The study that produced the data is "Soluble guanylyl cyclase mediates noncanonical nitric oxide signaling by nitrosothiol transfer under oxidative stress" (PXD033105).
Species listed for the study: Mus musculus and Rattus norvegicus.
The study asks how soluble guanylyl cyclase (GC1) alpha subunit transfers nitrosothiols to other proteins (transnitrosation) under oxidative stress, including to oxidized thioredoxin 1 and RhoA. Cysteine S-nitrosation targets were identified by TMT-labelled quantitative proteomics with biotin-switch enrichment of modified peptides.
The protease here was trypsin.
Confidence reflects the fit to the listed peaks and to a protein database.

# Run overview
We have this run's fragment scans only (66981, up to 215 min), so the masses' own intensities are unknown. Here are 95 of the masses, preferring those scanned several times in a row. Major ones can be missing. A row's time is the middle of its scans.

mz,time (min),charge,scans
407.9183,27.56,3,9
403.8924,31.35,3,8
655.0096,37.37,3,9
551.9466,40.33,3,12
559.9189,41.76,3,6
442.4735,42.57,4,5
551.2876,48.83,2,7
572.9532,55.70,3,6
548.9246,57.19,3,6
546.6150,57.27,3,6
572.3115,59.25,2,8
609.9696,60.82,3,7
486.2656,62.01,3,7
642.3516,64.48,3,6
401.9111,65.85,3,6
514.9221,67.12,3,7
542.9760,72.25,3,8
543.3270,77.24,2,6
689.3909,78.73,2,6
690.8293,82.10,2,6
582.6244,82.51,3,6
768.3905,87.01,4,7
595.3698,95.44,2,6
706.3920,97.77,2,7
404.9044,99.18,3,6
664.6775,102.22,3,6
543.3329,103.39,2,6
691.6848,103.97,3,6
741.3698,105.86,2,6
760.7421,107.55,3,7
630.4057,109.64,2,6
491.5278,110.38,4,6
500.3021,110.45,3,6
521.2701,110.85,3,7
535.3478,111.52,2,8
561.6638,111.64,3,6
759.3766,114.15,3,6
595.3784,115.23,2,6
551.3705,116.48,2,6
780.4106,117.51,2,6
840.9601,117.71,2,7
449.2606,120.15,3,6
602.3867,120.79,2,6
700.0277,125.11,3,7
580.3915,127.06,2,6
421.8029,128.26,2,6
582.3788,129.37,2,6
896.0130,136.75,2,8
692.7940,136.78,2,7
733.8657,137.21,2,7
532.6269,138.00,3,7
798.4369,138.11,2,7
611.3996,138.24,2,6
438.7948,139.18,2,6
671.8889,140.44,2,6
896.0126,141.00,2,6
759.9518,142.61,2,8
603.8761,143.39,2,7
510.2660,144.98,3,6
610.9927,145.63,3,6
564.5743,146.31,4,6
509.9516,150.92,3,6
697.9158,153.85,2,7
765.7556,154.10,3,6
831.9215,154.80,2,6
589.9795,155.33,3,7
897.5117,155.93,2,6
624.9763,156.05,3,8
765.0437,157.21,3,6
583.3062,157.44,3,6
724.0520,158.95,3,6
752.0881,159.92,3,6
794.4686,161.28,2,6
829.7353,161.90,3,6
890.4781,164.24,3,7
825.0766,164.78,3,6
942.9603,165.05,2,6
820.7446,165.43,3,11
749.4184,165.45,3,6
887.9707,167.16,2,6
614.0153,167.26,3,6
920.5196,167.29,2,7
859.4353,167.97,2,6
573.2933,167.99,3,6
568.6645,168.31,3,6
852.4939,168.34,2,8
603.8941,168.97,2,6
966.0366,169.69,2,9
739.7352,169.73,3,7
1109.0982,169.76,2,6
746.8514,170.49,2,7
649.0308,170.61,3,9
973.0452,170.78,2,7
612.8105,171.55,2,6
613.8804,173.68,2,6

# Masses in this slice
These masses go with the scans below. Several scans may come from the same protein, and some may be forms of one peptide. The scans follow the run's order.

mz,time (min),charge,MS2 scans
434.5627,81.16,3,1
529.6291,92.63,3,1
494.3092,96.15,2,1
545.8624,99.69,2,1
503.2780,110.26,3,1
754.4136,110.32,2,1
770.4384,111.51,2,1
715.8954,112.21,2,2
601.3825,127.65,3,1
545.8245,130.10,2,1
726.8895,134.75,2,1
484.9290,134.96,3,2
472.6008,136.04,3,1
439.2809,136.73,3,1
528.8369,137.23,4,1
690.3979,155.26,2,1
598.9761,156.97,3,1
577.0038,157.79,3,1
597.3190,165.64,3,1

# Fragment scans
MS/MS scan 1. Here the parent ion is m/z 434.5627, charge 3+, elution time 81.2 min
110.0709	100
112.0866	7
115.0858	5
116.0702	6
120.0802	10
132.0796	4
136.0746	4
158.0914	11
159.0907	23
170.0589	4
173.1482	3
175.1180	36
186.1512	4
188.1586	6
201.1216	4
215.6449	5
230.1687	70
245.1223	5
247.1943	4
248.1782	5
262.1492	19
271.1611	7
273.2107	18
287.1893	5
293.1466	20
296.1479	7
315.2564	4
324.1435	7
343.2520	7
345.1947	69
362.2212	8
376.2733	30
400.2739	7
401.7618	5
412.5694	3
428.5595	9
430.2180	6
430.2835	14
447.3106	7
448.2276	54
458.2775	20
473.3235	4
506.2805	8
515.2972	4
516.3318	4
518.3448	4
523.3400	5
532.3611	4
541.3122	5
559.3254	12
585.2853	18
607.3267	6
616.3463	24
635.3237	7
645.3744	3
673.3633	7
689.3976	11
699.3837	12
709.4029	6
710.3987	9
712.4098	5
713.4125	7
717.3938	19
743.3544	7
Assignments: y1 at 175.1180, y2 at 262.1492, y3 at 448.2276, y4 at 585.2853, y4++ at 293.1466, y6 at 743.3544, b1 at 345.1947, b2 at 458.2775, b3 at 559.3254, b4 at 616.3463, b5 at 717.3938, y1-NH3 at 158.0914, y2-NH3 at 245.1223, y3-H2O at 430.2180, b3-H2O at 541.3122, b5-H2O at 699.3837, a2 at 430.2835, a5 at 689.3976, p-H2O+++ at 428.5595, HW-CO internal at 296.1479, HW internal at 324.1435, Imm-H at 110.0709, Imm-R-NH3 at 112.0866, Imm-W at 159.0907, tag ion at 230.1687
Peptide call: (+229.16)-DITGTHWSR
Estimated probability: 99%
Protein: Leucine-rich repeat flightless-interacting protein 2 (Lrrfip2, Q4V7E8, Rattus norvegicus)

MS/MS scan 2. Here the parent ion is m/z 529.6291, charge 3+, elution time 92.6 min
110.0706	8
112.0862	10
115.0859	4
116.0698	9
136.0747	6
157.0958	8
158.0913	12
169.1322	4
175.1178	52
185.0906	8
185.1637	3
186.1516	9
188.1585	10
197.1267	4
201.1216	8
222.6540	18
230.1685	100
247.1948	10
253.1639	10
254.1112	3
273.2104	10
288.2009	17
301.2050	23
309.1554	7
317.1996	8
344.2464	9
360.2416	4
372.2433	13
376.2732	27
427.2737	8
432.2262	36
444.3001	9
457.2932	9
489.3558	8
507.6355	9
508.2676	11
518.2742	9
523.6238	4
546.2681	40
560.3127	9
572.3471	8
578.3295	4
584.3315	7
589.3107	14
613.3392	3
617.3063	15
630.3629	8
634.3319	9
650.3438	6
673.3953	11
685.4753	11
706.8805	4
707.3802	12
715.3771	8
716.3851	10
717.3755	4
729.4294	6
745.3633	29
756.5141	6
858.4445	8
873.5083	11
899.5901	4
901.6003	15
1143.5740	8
Assignments: y1 at 175.1178, y3 at 444.3001, y3++ at 222.6540, y5 at 630.3629, y6 at 729.4294, y10++ at 578.3295, b1 at 317.1996, b2 at 432.2262, b3 at 546.2681, b4 at 617.3063, b5 at 745.3633, b6 at 858.4445, b9 at 1143.5740, b11++ at 706.8805, y1-NH3 at 158.0913, y3-NH3 at 427.2737, y5-NH3 at 613.3392, a3 at 518.2742, a4 at 589.3107, p-H2O+++ at 523.6238, Imm-R-NH3 at 112.0862, tag ion at 230.1685
Peptide call: (+229.16)-SDNAQIVADIRR
Estimated probability: 98%
Protein: DNA-binding protein SMUBP-2 (Ighmbp2, Q9EQN5, Rattus norvegicus)

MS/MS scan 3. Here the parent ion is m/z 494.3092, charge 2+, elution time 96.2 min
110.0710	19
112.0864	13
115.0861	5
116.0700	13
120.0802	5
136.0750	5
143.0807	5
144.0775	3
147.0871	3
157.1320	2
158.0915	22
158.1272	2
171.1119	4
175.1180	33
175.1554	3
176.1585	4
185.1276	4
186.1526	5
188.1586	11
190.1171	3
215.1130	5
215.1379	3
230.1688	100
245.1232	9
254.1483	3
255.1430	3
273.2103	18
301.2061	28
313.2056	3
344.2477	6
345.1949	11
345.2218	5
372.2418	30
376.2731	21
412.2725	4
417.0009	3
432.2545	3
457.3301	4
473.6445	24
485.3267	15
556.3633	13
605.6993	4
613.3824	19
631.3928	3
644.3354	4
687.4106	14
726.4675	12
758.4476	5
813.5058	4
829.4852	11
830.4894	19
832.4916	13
Assignments: y1 at 175.1180, y4 at 432.2545, y7 at 687.4106, b1 at 301.2061, b2 at 372.2418, b3 at 485.3267, b4 at 556.3633, b5 at 613.3824, b6 at 726.4675, b7 at 813.5058, y1-NH3 at 158.0915, y2-NH3 at 245.1232, a1 at 273.2103, a2 at 344.2477, a3 at 457.3301, Imm-R-NH3 at 112.0864, tag ion at 230.1688
Peptide call: (+229.16)-AALAGLSR
Estimated probability: 99%
Protein: DNA-binding protein SMUBP-2 (Ighmbp2, Q9EQN5, Rattus norvegicus)

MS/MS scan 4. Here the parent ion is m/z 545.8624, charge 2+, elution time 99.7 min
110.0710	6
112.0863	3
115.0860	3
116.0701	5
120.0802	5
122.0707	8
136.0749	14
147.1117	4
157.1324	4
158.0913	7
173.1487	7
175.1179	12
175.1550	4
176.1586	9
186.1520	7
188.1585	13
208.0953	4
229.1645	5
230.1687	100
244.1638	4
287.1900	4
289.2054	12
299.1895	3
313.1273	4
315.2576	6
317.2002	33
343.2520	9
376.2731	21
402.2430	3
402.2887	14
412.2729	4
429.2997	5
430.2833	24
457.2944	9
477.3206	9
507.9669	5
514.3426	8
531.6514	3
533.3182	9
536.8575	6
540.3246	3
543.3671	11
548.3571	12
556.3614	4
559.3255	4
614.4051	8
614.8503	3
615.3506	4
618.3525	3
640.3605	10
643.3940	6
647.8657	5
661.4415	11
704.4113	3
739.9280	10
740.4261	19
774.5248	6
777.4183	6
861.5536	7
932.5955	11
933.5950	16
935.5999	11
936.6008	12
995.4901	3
Assignments: nothing assigned
Peptide call: no reliable match

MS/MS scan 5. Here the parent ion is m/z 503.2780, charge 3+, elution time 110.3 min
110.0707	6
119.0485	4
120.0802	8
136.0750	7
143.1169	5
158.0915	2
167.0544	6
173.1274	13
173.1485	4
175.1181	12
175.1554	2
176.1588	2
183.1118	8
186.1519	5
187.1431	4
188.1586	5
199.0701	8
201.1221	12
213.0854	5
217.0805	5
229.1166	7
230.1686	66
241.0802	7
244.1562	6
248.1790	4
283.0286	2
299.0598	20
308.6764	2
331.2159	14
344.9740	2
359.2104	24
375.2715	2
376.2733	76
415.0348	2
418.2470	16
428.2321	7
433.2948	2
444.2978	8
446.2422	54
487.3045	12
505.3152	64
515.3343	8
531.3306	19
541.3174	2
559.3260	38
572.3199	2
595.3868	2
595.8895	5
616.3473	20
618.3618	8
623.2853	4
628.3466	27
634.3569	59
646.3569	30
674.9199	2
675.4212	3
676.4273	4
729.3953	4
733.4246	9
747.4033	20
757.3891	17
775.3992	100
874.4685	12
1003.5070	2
Assignments: y1 at 376.2733, y2 at 505.3152, y3 at 634.3569, y4 at 733.4246, b1 at 359.2104, b2 at 446.2422, b3 at 559.3260, b4 at 646.3569, b5 at 775.3992, b6 at 874.4685, b7 at 1003.5070, y2-H2O at 487.3045, y2-H2O++ at 244.1562, y3-H2O at 616.3473, y3-H2O++ at 308.6764, b2-H2O at 428.2321, b3-H2O at 541.3174, b4-H2O at 628.3466, b5-H2O at 757.3891, a1 at 331.2159, a2 at 418.2470, a3 at 531.3306, a4 at 618.3618, a5 at 747.4033, SL-CO internal at 173.1274, SL-H2O internal at 183.1118, SE-H2O internal at 199.0701, SL internal at 201.1221, SE internal at 217.0805, EV internal at 229.1166, tag ion at 230.1686
Peptide call: (+229.16)-ESLSEVEEK(+229.16)
Estimated probability: 99%
Protein: Leucine-rich repeat flightless-interacting protein 2 (Lrrfip2, Q4V7E8, Rattus norvegicus)

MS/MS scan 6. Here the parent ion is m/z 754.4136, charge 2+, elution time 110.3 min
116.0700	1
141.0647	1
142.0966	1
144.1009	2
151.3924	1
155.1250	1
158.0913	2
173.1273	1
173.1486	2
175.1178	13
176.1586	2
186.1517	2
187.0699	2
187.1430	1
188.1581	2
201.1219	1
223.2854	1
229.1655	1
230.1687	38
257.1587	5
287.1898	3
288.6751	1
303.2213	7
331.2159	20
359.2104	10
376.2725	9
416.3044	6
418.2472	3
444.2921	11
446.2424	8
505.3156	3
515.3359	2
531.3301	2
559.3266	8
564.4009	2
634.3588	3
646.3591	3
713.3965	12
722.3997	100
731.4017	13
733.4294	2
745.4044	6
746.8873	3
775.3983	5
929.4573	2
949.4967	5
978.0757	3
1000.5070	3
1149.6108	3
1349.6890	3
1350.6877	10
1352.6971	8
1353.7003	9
The same neutral mass as scan 5, at another charge and at about the same time. The peaks in common include that scan's b2, b3, b4, b5, y1, y2, y3 and y4.
Assignments: y1 at 376.2725, y2 at 505.3156, y3 at 634.3588, y4 at 733.4294, y6 at 949.4967, y8 at 1149.6108, b1 at 359.2104, b2 at 446.2424, b3 at 559.3266, b4 at 646.3591, b5 at 775.3983, a1 at 331.2159, a2 at 418.2472, a3 at 531.3301, p-H2O++ at 745.4044, tag ion at 230.1687
Peptide call: (+229.16)-ESLSEVEEK(+229.16)
Estimated probability: 99%
Protein: Leucine-rich repeat flightless-interacting protein 2 (Lrrfip2, Q4V7E8, Rattus norvegicus)

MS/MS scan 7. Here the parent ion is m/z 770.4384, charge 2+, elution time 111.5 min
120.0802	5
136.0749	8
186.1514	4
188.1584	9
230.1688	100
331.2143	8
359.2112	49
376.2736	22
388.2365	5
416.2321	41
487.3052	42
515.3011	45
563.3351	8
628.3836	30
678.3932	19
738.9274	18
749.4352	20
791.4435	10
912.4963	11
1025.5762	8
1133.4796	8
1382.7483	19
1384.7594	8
Assignments: y1 at 376.2736, y5 at 678.3932, y6 at 749.4352, y7 at 912.4963, y8 at 1025.5762, b1 at 359.2112, b2 at 416.2321, b3 at 515.3011, b4 at 628.3836, b5 at 791.4435, a1 at 331.2143, a2 at 388.2365, a3 at 487.3052, Imm-Y at 136.0749, tag ion at 230.1688
Peptide call: (+229.16)-EGVLYAGSGTK(+229.16)
Estimated probability: 99%
Protein: DNA-binding protein SMUBP-2 (Ighmbp2, Q9EQN5, Rattus norvegicus)

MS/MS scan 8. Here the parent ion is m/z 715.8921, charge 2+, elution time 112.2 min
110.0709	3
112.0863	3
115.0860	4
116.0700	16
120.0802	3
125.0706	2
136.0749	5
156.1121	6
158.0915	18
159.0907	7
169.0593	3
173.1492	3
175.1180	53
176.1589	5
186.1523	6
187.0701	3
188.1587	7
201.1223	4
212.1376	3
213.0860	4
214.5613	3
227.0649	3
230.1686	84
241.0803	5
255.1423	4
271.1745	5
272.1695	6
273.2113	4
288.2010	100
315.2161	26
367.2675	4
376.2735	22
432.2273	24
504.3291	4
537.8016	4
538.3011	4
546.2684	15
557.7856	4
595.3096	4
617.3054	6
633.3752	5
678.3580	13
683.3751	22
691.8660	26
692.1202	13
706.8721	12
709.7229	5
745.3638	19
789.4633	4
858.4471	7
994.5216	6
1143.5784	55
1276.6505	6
Relative to scan 2, the neutral mass is about 156.10 Da lighter. The peaks in common include that scan's b2, b3, b4, b5, b6, b9 and y1. Shifted by that mass: scan 2's y3 to 288.2010 (y2 here).
Assignments: y1 at 175.1180, y2 at 288.2010, b2 at 432.2273, b3 at 546.2684, b4 at 617.3054, b5 at 745.3638, b6 at 858.4471, b9 at 1143.5784, y1-NH3 at 158.0915, y2-NH3 at 271.1745, AD internal at 187.0701, Imm-R-NH3 at 112.0863, tag ion at 230.1686
Peptide call: (+229.16)-SDNAQIVADIR
Estimated probability: 99%
Protein: DNA-binding protein SMUBP-2 (Ighmbp2, Q9EQN5, Rattus norvegicus)

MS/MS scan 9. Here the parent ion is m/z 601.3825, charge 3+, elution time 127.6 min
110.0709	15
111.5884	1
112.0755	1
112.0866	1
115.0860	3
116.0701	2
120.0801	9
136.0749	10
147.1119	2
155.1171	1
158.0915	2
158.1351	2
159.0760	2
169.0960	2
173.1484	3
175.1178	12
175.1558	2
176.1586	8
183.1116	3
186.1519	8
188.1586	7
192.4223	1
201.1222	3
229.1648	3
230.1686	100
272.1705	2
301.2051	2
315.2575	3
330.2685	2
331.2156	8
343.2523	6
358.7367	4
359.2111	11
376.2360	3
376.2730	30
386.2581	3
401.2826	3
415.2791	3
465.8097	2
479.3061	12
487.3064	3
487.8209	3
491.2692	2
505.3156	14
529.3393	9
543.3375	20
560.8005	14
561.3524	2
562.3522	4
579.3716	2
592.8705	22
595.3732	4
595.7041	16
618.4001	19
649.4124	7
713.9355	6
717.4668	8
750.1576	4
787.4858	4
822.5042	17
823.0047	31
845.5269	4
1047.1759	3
Assignments: y1 at 376.2730, y2 at 505.3156, y3 at 618.4001, y4 at 717.4668, y5 at 845.5269, b1 at 359.2111, b2++ at 358.7367, b3++ at 415.2791, b4++ at 479.3061, b5++ at 543.3375, b6++ at 592.8705, b7++ at 649.4124, b8++ at 713.9355, y2-H2O at 487.3064, a1 at 331.2156, p-H2O+++ at 595.3732, p-NH3+++ at 595.7041, tag ion at 230.1686
Peptide call: (+229.16)-EK(+229.16)LQQVLEK(+229.16)
Estimated probability: 99%
Protein: Saccharopine dehydrogenase-like oxidoreductase (Sccpdh, Q6AY30, Rattus norvegicus)

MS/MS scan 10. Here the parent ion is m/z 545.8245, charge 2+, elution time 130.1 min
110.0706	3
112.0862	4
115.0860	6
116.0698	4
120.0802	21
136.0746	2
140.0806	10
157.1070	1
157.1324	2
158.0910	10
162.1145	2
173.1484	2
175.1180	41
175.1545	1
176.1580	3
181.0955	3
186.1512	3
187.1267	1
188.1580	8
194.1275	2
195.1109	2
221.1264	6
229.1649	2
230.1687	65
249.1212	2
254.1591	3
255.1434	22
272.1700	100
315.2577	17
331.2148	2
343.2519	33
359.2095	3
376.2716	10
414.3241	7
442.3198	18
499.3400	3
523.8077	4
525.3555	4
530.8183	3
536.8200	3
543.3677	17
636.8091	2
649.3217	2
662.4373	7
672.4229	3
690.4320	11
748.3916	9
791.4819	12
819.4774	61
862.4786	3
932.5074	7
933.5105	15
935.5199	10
Assignments: y1 at 175.1180, y2 at 272.1700, y5 at 649.3217, y6 at 748.3916, b1 at 343.2519, b2 at 442.3198, b3 at 543.3677, b4 at 690.4320, b5 at 819.4774, y1-H2O at 157.1070, y1-NH3 at 158.0910, y2-H2O at 254.1591, y2-NH3 at 255.1434, b3-H2O at 525.3555, b4-H2O at 672.4229, a1 at 315.2577, a2 at 414.3241, a4 at 662.4373, a5 at 791.4819, p-H2O++ at 536.8200, TF-CO internal at 221.1264, TF internal at 249.1212, Imm-R-NH3 at 112.0862, Imm-F at 120.0802, tag ion at 230.1687
Peptide call: (+229.16)-LVTFEPR
Estimated probability: 99%
Protein: DNA-binding protein SMUBP-2 (Ighmbp2, Q9EQN5, Rattus norvegicus)

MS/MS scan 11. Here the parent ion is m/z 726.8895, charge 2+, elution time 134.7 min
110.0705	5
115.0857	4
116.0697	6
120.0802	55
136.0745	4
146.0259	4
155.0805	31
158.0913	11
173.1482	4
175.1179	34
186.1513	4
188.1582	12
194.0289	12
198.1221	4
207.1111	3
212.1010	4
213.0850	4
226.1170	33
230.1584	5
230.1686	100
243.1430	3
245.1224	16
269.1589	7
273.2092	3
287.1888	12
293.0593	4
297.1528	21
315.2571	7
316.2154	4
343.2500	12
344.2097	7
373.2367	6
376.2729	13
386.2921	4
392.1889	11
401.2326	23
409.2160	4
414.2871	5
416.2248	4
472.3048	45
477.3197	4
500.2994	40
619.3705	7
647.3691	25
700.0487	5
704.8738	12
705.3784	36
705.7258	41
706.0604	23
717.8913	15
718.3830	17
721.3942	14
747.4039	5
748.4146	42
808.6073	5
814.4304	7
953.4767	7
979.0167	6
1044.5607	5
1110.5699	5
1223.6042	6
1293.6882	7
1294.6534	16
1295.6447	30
Assignments: y1 at 175.1179, y3 at 409.2160, y9 at 953.4767, b1 at 287.1888, b2 at 344.2097, b3 at 401.2326, b4 at 500.2994, b5 at 647.3691, b6 at 748.4146, b10 at 1044.5607, y1-NH3 at 158.0913, y2-NH3 at 245.1224, y3-NH3 at 392.1889, a2 at 316.2154, a3 at 373.2367, a4 at 472.3048, a5 at 619.3705, p-H2O++ at 717.8913, p-NH3++ at 718.3830, PG internal at 155.0805, PGA internal at 226.1170, PGAA internal at 297.1528, Imm-F at 120.0802, tag ion at 230.1686
Peptide call: (+229.16)-GGGVFTPGAAFSR
Estimated probability: 99%
Protein: Saccharopine dehydrogenase-like oxidoreductase (Sccpdh, Q6AY30, Rattus norvegicus)

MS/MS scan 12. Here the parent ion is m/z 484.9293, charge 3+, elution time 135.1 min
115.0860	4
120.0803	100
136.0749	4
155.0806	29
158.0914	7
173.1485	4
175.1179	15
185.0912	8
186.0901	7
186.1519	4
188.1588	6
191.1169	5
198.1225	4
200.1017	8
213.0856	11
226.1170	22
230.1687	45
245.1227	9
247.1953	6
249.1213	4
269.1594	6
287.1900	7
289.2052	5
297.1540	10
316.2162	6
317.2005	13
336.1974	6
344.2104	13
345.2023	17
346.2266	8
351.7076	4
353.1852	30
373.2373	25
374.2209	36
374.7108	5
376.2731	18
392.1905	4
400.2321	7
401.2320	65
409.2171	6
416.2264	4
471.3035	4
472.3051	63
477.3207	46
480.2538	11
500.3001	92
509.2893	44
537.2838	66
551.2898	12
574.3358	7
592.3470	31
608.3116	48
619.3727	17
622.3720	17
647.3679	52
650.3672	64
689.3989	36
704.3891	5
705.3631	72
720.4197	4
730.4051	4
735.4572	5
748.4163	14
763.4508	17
The same neutral mass as scan 11, at another charge and at about the same time. Shared peaks include scan 11's b1, b2, b3, b4, b5, b6, y1 and y3.
Assignments: y1 at 175.1179, y3 at 409.2171, y4 at 480.2538, y5 at 551.2898, y6 at 608.3116, y7 at 705.3631, y7++ at 353.1852, b1 at 287.1900, b2 at 344.2104, b3 at 401.2320, b4 at 500.3001, b5 at 647.3679, b6 at 748.4163, y1-NH3 at 158.0914, y2-NH3 at 245.1227, y3-NH3 at 392.1905, b6-H2O at 730.4051, a2 at 316.2162, a3 at 373.2373, a4 at 472.3051, a5 at 619.3727, a6 at 720.4197, PG internal at 155.0806, GAA internal at 200.1017, PGA internal at 226.1170, FT internal at 249.1213, PGAA internal at 297.1540, Imm-F at 120.0803, tag ion at 230.1687
Peptide call: (+229.16)-GGGVFTPGAAFSR
Estimated probability: 99%
Protein: Saccharopine dehydrogenase-like oxidoreductase (Sccpdh, Q6AY30, Rattus norvegicus)
Apparently also in the isolation window: (+229.16)-SGYLLPDTK(+229.16), charge 3, m/z 484.62; its peaks: b2 at 374.2209, y1 at 376.2731, y2 at 477.3207, b3 at 537.2838, y3 at 592.3470, b4 at 650.3672, y4 at 689.3989, b5 at 763.4508

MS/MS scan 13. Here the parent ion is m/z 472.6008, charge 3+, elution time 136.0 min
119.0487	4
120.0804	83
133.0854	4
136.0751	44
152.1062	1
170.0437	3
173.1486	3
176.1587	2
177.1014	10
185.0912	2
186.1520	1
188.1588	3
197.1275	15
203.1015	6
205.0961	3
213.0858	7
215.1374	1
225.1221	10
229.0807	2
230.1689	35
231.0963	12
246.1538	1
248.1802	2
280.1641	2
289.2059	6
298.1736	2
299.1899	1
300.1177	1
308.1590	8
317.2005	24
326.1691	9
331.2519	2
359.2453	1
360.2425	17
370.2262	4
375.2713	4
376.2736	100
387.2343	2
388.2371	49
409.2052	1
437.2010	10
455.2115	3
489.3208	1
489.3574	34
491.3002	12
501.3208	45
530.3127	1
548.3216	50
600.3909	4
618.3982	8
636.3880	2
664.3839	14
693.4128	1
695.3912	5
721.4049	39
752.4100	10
Assignments: y1 at 376.2736, y2 at 491.3002, y2++ at 246.1538, y3 at 548.3216, y4 at 695.3912, y5 at 752.4100, b1 at 317.2005, b2 at 388.2371, b3 at 501.3208, b4 at 664.3839, b5 at 721.4049, y1-NH3 at 359.2453, y3-H2O at 530.3127, b2-H2O at 370.2262, a1 at 289.2059, a2 at 360.2425, a4 at 636.3880, a5 at 693.4128, GF-CO internal at 177.1014, GF internal at 205.0961, Imm-F at 120.0804, Imm-Y at 136.0751, tag ion at 230.1689
Peptide call: (+229.16)-SAIYGFGDK(+229.16)
Estimated probability: 99%
Protein: Saccharopine dehydrogenase-like oxidoreductase (Sccpdh, Q6AY30, Rattus norvegicus)

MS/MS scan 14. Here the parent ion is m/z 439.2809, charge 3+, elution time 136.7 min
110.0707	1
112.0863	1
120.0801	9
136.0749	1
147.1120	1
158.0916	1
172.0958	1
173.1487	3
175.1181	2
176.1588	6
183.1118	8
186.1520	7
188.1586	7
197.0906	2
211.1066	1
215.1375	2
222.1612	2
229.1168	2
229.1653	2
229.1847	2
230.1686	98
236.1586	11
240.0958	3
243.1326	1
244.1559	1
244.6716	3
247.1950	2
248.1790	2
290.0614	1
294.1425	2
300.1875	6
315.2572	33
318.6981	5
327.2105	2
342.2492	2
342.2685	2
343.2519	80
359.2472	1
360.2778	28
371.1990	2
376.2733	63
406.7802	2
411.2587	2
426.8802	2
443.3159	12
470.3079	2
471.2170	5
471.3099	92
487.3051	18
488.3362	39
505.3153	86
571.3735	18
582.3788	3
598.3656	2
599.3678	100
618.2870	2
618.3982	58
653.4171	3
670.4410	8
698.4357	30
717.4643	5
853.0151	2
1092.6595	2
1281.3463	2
Compared with scan 9, the neutral mass is about 486.30 Da lighter. Recurring here: that scan's y1, y2, y3 and y4.
Assignments: y1 at 376.2733, y2 at 505.3153, y3 at 618.3982, y4 at 717.4643, b1 at 343.2519, b2 at 471.3099, b3 at 599.3678, b4 at 698.4357, y1-NH3 at 359.2472, y2-H2O at 487.3051, y2-H2O++ at 244.1559, a1 at 315.2572, a2 at 443.3159, a3 at 571.3735, a4 at 670.4410, LE-CO internal at 215.1375, LE internal at 243.1326, tag ion at 230.1686
Peptide call: (+229.16)-LQQVLEK(+229.16)
Estimated probability: 99%
Protein: Saccharopine dehydrogenase-like oxidoreductase (Sccpdh, Q6AY30, Rattus norvegicus)

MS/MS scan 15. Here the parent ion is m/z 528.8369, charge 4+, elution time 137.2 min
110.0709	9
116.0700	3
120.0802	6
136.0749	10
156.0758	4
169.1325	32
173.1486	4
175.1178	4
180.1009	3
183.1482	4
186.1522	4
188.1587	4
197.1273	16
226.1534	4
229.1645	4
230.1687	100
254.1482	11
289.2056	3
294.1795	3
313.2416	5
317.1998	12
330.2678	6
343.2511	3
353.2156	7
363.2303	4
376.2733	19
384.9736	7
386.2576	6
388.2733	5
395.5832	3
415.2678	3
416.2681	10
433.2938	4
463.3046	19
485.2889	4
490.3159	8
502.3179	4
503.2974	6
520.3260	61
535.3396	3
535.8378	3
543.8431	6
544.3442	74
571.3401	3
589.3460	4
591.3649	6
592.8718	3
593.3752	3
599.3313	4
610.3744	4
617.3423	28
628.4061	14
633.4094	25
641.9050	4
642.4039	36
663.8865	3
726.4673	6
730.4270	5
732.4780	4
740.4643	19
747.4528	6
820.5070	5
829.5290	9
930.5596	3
Assignments: y1 at 376.2733, y2 at 463.3046, y3 at 520.3260, y4 at 633.4094, y5 at 732.4780, y6 at 829.5290, y6++ at 415.2678, b1 at 317.1998, b2 at 416.2681, b3 at 503.2974, b4 at 617.3423, b5 at 730.4270, b6++ at 544.3442, b7++ at 592.8718, b8++ at 642.4039, b10++ at 740.4643, y3-H2O at 502.3179, b3-H2O at 485.2889, b4-H2O at 599.3313, b6-H2O++ at 535.3396, a1 at 289.2056, a2 at 388.2733, a4 at 589.3460, PV-CO internal at 169.1325, PV internal at 197.1273, PVP internal at 294.1795, tag ion at 230.1687, b6-H2O++ M+1 at 535.8378, b7++ M+1 at 593.3752
Peptide call: (+229.16)-SVSNLK(+229.16)PVPVIGSK(+229.16)
Estimated probability: 99%
Protein: Saccharopine dehydrogenase-like oxidoreductase (Sccpdh, Q6AY30, Rattus norvegicus)

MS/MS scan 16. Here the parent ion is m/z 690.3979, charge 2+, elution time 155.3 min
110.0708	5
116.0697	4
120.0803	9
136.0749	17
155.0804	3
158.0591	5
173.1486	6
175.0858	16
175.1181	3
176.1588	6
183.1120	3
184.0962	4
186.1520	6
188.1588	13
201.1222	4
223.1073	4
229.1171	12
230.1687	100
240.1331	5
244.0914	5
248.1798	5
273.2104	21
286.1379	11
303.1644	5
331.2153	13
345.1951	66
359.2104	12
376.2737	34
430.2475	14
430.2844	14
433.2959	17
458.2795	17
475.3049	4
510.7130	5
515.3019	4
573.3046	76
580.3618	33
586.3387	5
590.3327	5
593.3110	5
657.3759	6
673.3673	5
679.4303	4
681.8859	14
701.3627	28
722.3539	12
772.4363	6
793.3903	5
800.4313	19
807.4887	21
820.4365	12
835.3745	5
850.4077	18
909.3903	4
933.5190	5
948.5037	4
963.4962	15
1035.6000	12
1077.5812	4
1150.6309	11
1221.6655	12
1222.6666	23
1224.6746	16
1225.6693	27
Assignments: y1 at 376.2737, y2 at 433.2959, y3 at 580.3618, y4 at 679.4303, y5 at 807.4887, y7 at 1035.6000, b1 at 345.1951, b2 at 458.2795, b3 at 573.3046, b4 at 701.3627, b5 at 800.4313, a2 at 430.2844, a4 at 673.3673, a5 at 772.4363, p-NH3++ at 681.8859, ID-CO internal at 201.1222, ID internal at 229.1171, DQ internal at 244.0914, Imm-F at 120.0803, tag ion at 230.1687
Peptide call: (+229.16)-DIDQVFGK(+229.16)
Estimated probability: 99%
Protein: DNA-binding protein SMUBP-2 (Ighmbp2, Q9EQN5, Rattus norvegicus)

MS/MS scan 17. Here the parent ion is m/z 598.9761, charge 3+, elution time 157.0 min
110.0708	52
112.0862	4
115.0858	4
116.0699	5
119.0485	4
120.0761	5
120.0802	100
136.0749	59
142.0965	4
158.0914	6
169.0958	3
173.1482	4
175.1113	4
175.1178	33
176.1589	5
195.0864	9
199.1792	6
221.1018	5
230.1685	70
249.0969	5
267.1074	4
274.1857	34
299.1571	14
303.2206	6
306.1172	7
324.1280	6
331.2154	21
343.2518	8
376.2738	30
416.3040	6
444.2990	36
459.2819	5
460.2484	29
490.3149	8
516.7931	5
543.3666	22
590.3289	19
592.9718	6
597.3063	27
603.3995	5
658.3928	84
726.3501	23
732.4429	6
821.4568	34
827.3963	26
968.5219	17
Assignments: y1 at 175.1178, y2 at 274.1857, y4 at 460.2484, y5 at 597.3063, y5++ at 299.1571, y6 at 726.3501, y7 at 827.3963, b1 at 331.2154, b2 at 444.2990, b3 at 543.3666, b4 at 658.3928, b5 at 821.4568, b6 at 968.5219, y1-NH3 at 158.0914, a1 at 303.2206, a2 at 416.3040, p-H2O+++ at 592.9718, HG internal at 195.0864, EH-H2O internal at 249.0969, EH internal at 267.1074, EHG-H2O internal at 306.1172, EHG internal at 324.1280, Imm-H at 110.0708, Imm-R-NH3 at 112.0862, Imm-F at 120.0802, Imm-Y at 136.0749, tag ion at 230.1685
Peptide call: (+229.16)-TLVDYFTEHGEVR
Estimated probability: 99%
Protein: DNA-binding protein SMUBP-2 (Ighmbp2, Q9EQN5, Rattus norvegicus)

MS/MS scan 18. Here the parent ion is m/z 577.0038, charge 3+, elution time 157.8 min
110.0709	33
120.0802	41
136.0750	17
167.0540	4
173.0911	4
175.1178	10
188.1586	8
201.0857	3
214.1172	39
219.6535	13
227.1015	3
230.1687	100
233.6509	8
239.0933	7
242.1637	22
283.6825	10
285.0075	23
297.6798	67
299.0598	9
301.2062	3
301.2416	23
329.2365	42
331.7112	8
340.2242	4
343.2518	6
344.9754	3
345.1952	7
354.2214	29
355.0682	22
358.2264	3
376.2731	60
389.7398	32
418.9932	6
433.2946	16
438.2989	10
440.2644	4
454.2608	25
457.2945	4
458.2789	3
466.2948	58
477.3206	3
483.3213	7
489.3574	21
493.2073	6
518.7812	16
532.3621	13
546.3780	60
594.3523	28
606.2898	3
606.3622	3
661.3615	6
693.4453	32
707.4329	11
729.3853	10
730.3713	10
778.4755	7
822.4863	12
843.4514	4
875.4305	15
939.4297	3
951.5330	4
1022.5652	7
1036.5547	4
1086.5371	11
Assignments: y1 at 376.2731, y2 at 489.3574, y3 at 546.3780, y4 at 693.4453, y5 at 822.4863, y6 at 951.5330, y7 at 1022.5652, b1 at 329.2365, b2 at 466.2948, b2++ at 233.6509, b3 at 594.3523, b3++ at 297.6798, b4 at 707.4329, b4++ at 354.2214, b5 at 778.4755, b5++ at 389.7398, b6++ at 454.2608, b7 at 1036.5547, b7++ at 518.7812, a1 at 301.2416, a2 at 438.2989, AE-CO internal at 173.0911, AE internal at 201.0857, Imm-H at 110.0709, Imm-F at 120.0802, tag ion at 230.1687
Peptide call: (+229.16)-VHQLAEEFGLK(+229.16)
Estimated probability: 99%
Protein: DNA-binding protein SMUBP-2 (Ighmbp2, Q9EQN5, Rattus norvegicus)

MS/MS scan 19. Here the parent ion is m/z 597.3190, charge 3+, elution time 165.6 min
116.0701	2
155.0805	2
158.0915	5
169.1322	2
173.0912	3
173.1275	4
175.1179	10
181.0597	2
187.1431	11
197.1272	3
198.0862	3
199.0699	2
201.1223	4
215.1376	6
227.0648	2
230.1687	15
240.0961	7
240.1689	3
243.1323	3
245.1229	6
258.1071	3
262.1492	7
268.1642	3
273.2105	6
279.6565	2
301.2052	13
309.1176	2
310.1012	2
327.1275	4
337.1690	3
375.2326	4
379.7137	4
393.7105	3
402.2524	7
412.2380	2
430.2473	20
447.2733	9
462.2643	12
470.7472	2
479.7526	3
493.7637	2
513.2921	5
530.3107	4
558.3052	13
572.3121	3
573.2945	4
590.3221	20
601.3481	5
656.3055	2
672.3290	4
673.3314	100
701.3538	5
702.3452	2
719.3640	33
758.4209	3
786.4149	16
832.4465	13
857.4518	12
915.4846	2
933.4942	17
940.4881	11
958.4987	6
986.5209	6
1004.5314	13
Assignments: y1 at 175.1179, y2 at 262.1492, y3 at 375.2326, y4 at 462.2643, y5 at 590.3221, y6 at 719.3640, y7 at 832.4465, y8 at 933.4942, y9 at 1004.5314, b1 at 301.2052, b2 at 430.2473, b3 at 558.3052, b4 at 673.3314, b5 at 786.4149, b6 at 857.4518, b7 at 958.4987, y1-NH3 at 158.0915, y2-NH3 at 245.1229, y5-H2O at 572.3121, y5-NH3 at 573.2945, y6-H2O at 701.3538, y8-H2O at 915.4846, y9-H2O at 986.5209, y9-H2O++ at 493.7637, b2-H2O at 412.2380, b4-NH3 at 656.3055, b7-H2O at 940.4881, a1 at 273.2105, a2 at 402.2524, a3 at 530.3107, a5 at 758.4209, AT-H2O internal at 155.0805, AT internal at 173.0912, SI-CO internal at 173.1275, TL-CO internal at 187.1431, TL-H2O internal at 197.1272, SI internal at 201.1223, TL internal at 215.1376, EQ-H2O internal at 240.0961, LE internal at 243.1323, EQ internal at 258.1071, tag ion at 230.1687
Peptide call: (+229.16)-AEQDIATLEQSISR
Estimated probability: 99%
Protein: Leucine-rich repeat flightless-interacting protein 2 (Lrrfip2, Q4V7E8, Rattus norvegicus)

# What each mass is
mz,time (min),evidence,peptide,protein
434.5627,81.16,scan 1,(+229.16)-DITGTHWSR,Lrrfip2
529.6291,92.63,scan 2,(+229.16)-SDNAQIVADIRR,Ighmbp2
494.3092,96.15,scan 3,(+229.16)-AALAGLSR,Ighmbp2
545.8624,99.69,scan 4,not assigned,-
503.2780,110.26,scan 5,(+229.16)-ESLSEVEEK(+229.16),Lrrfip2
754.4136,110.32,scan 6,(+229.16)-ESLSEVEEK(+229.16),Lrrfip2
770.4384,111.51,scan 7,(+229.16)-EGVLYAGSGTK(+229.16),Ighmbp2
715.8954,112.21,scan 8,(+229.16)-SDNAQIVADIR,Ighmbp2
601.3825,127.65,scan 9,(+229.16)-EK(+229.16)LQQVLEK(+229.16),Sccpdh
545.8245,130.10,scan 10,(+229.16)-LVTFEPR,Ighmbp2
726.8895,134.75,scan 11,(+229.16)-GGGVFTPGAAFSR,Sccpdh
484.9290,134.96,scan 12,(+229.16)-GGGVFTPGAAFSR,Sccpdh
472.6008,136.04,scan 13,(+229.16)-SAIYGFGDK(+229.16),Sccpdh
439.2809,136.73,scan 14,(+229.16)-LQQVLEK(+229.16),Sccpdh
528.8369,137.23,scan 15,(+229.16)-SVSNLK(+229.16)PVPVIGSK(+229.16),Sccpdh
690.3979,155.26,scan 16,(+229.16)-DIDQVFGK(+229.16),Ighmbp2
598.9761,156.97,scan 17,(+229.16)-TLVDYFTEHGEVR,Ighmbp2
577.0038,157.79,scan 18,(+229.16)-VHQLAEEFGLK(+229.16),Ighmbp2
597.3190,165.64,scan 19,(+229.16)-AEQDIATLEQSISR,Lrrfip2

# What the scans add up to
- Scans 1, 5, 6 and 19: 3 peptides of Leucine-rich repeat flightless-interacting protein 2 (Lrrfip2, Q4V7E8, Rattus norvegicus). These scans cover residues 64-72, 151-159 and 356-369 of its 437 residues.
- Scans 2, 3, 7, 8, 10, 16, 17 and 18: 8 peptides of DNA-binding protein SMUBP-2 (Ighmbp2, Q9EQN5, Rattus norvegicus). These scans cover residues 64-70, 286-305, 412-419, 624-636, 756-766 and 940-950 of its 988 residues.
- Scans 9, 11, 12, 13, 14 and 15: 5 peptides of Saccharopine dehydrogenase-like oxidoreductase (Sccpdh, Q6AY30, Rattus norvegicus). These scans cover residues 50-58, 199-207, 215-228 and 395-407 of its 429 residues.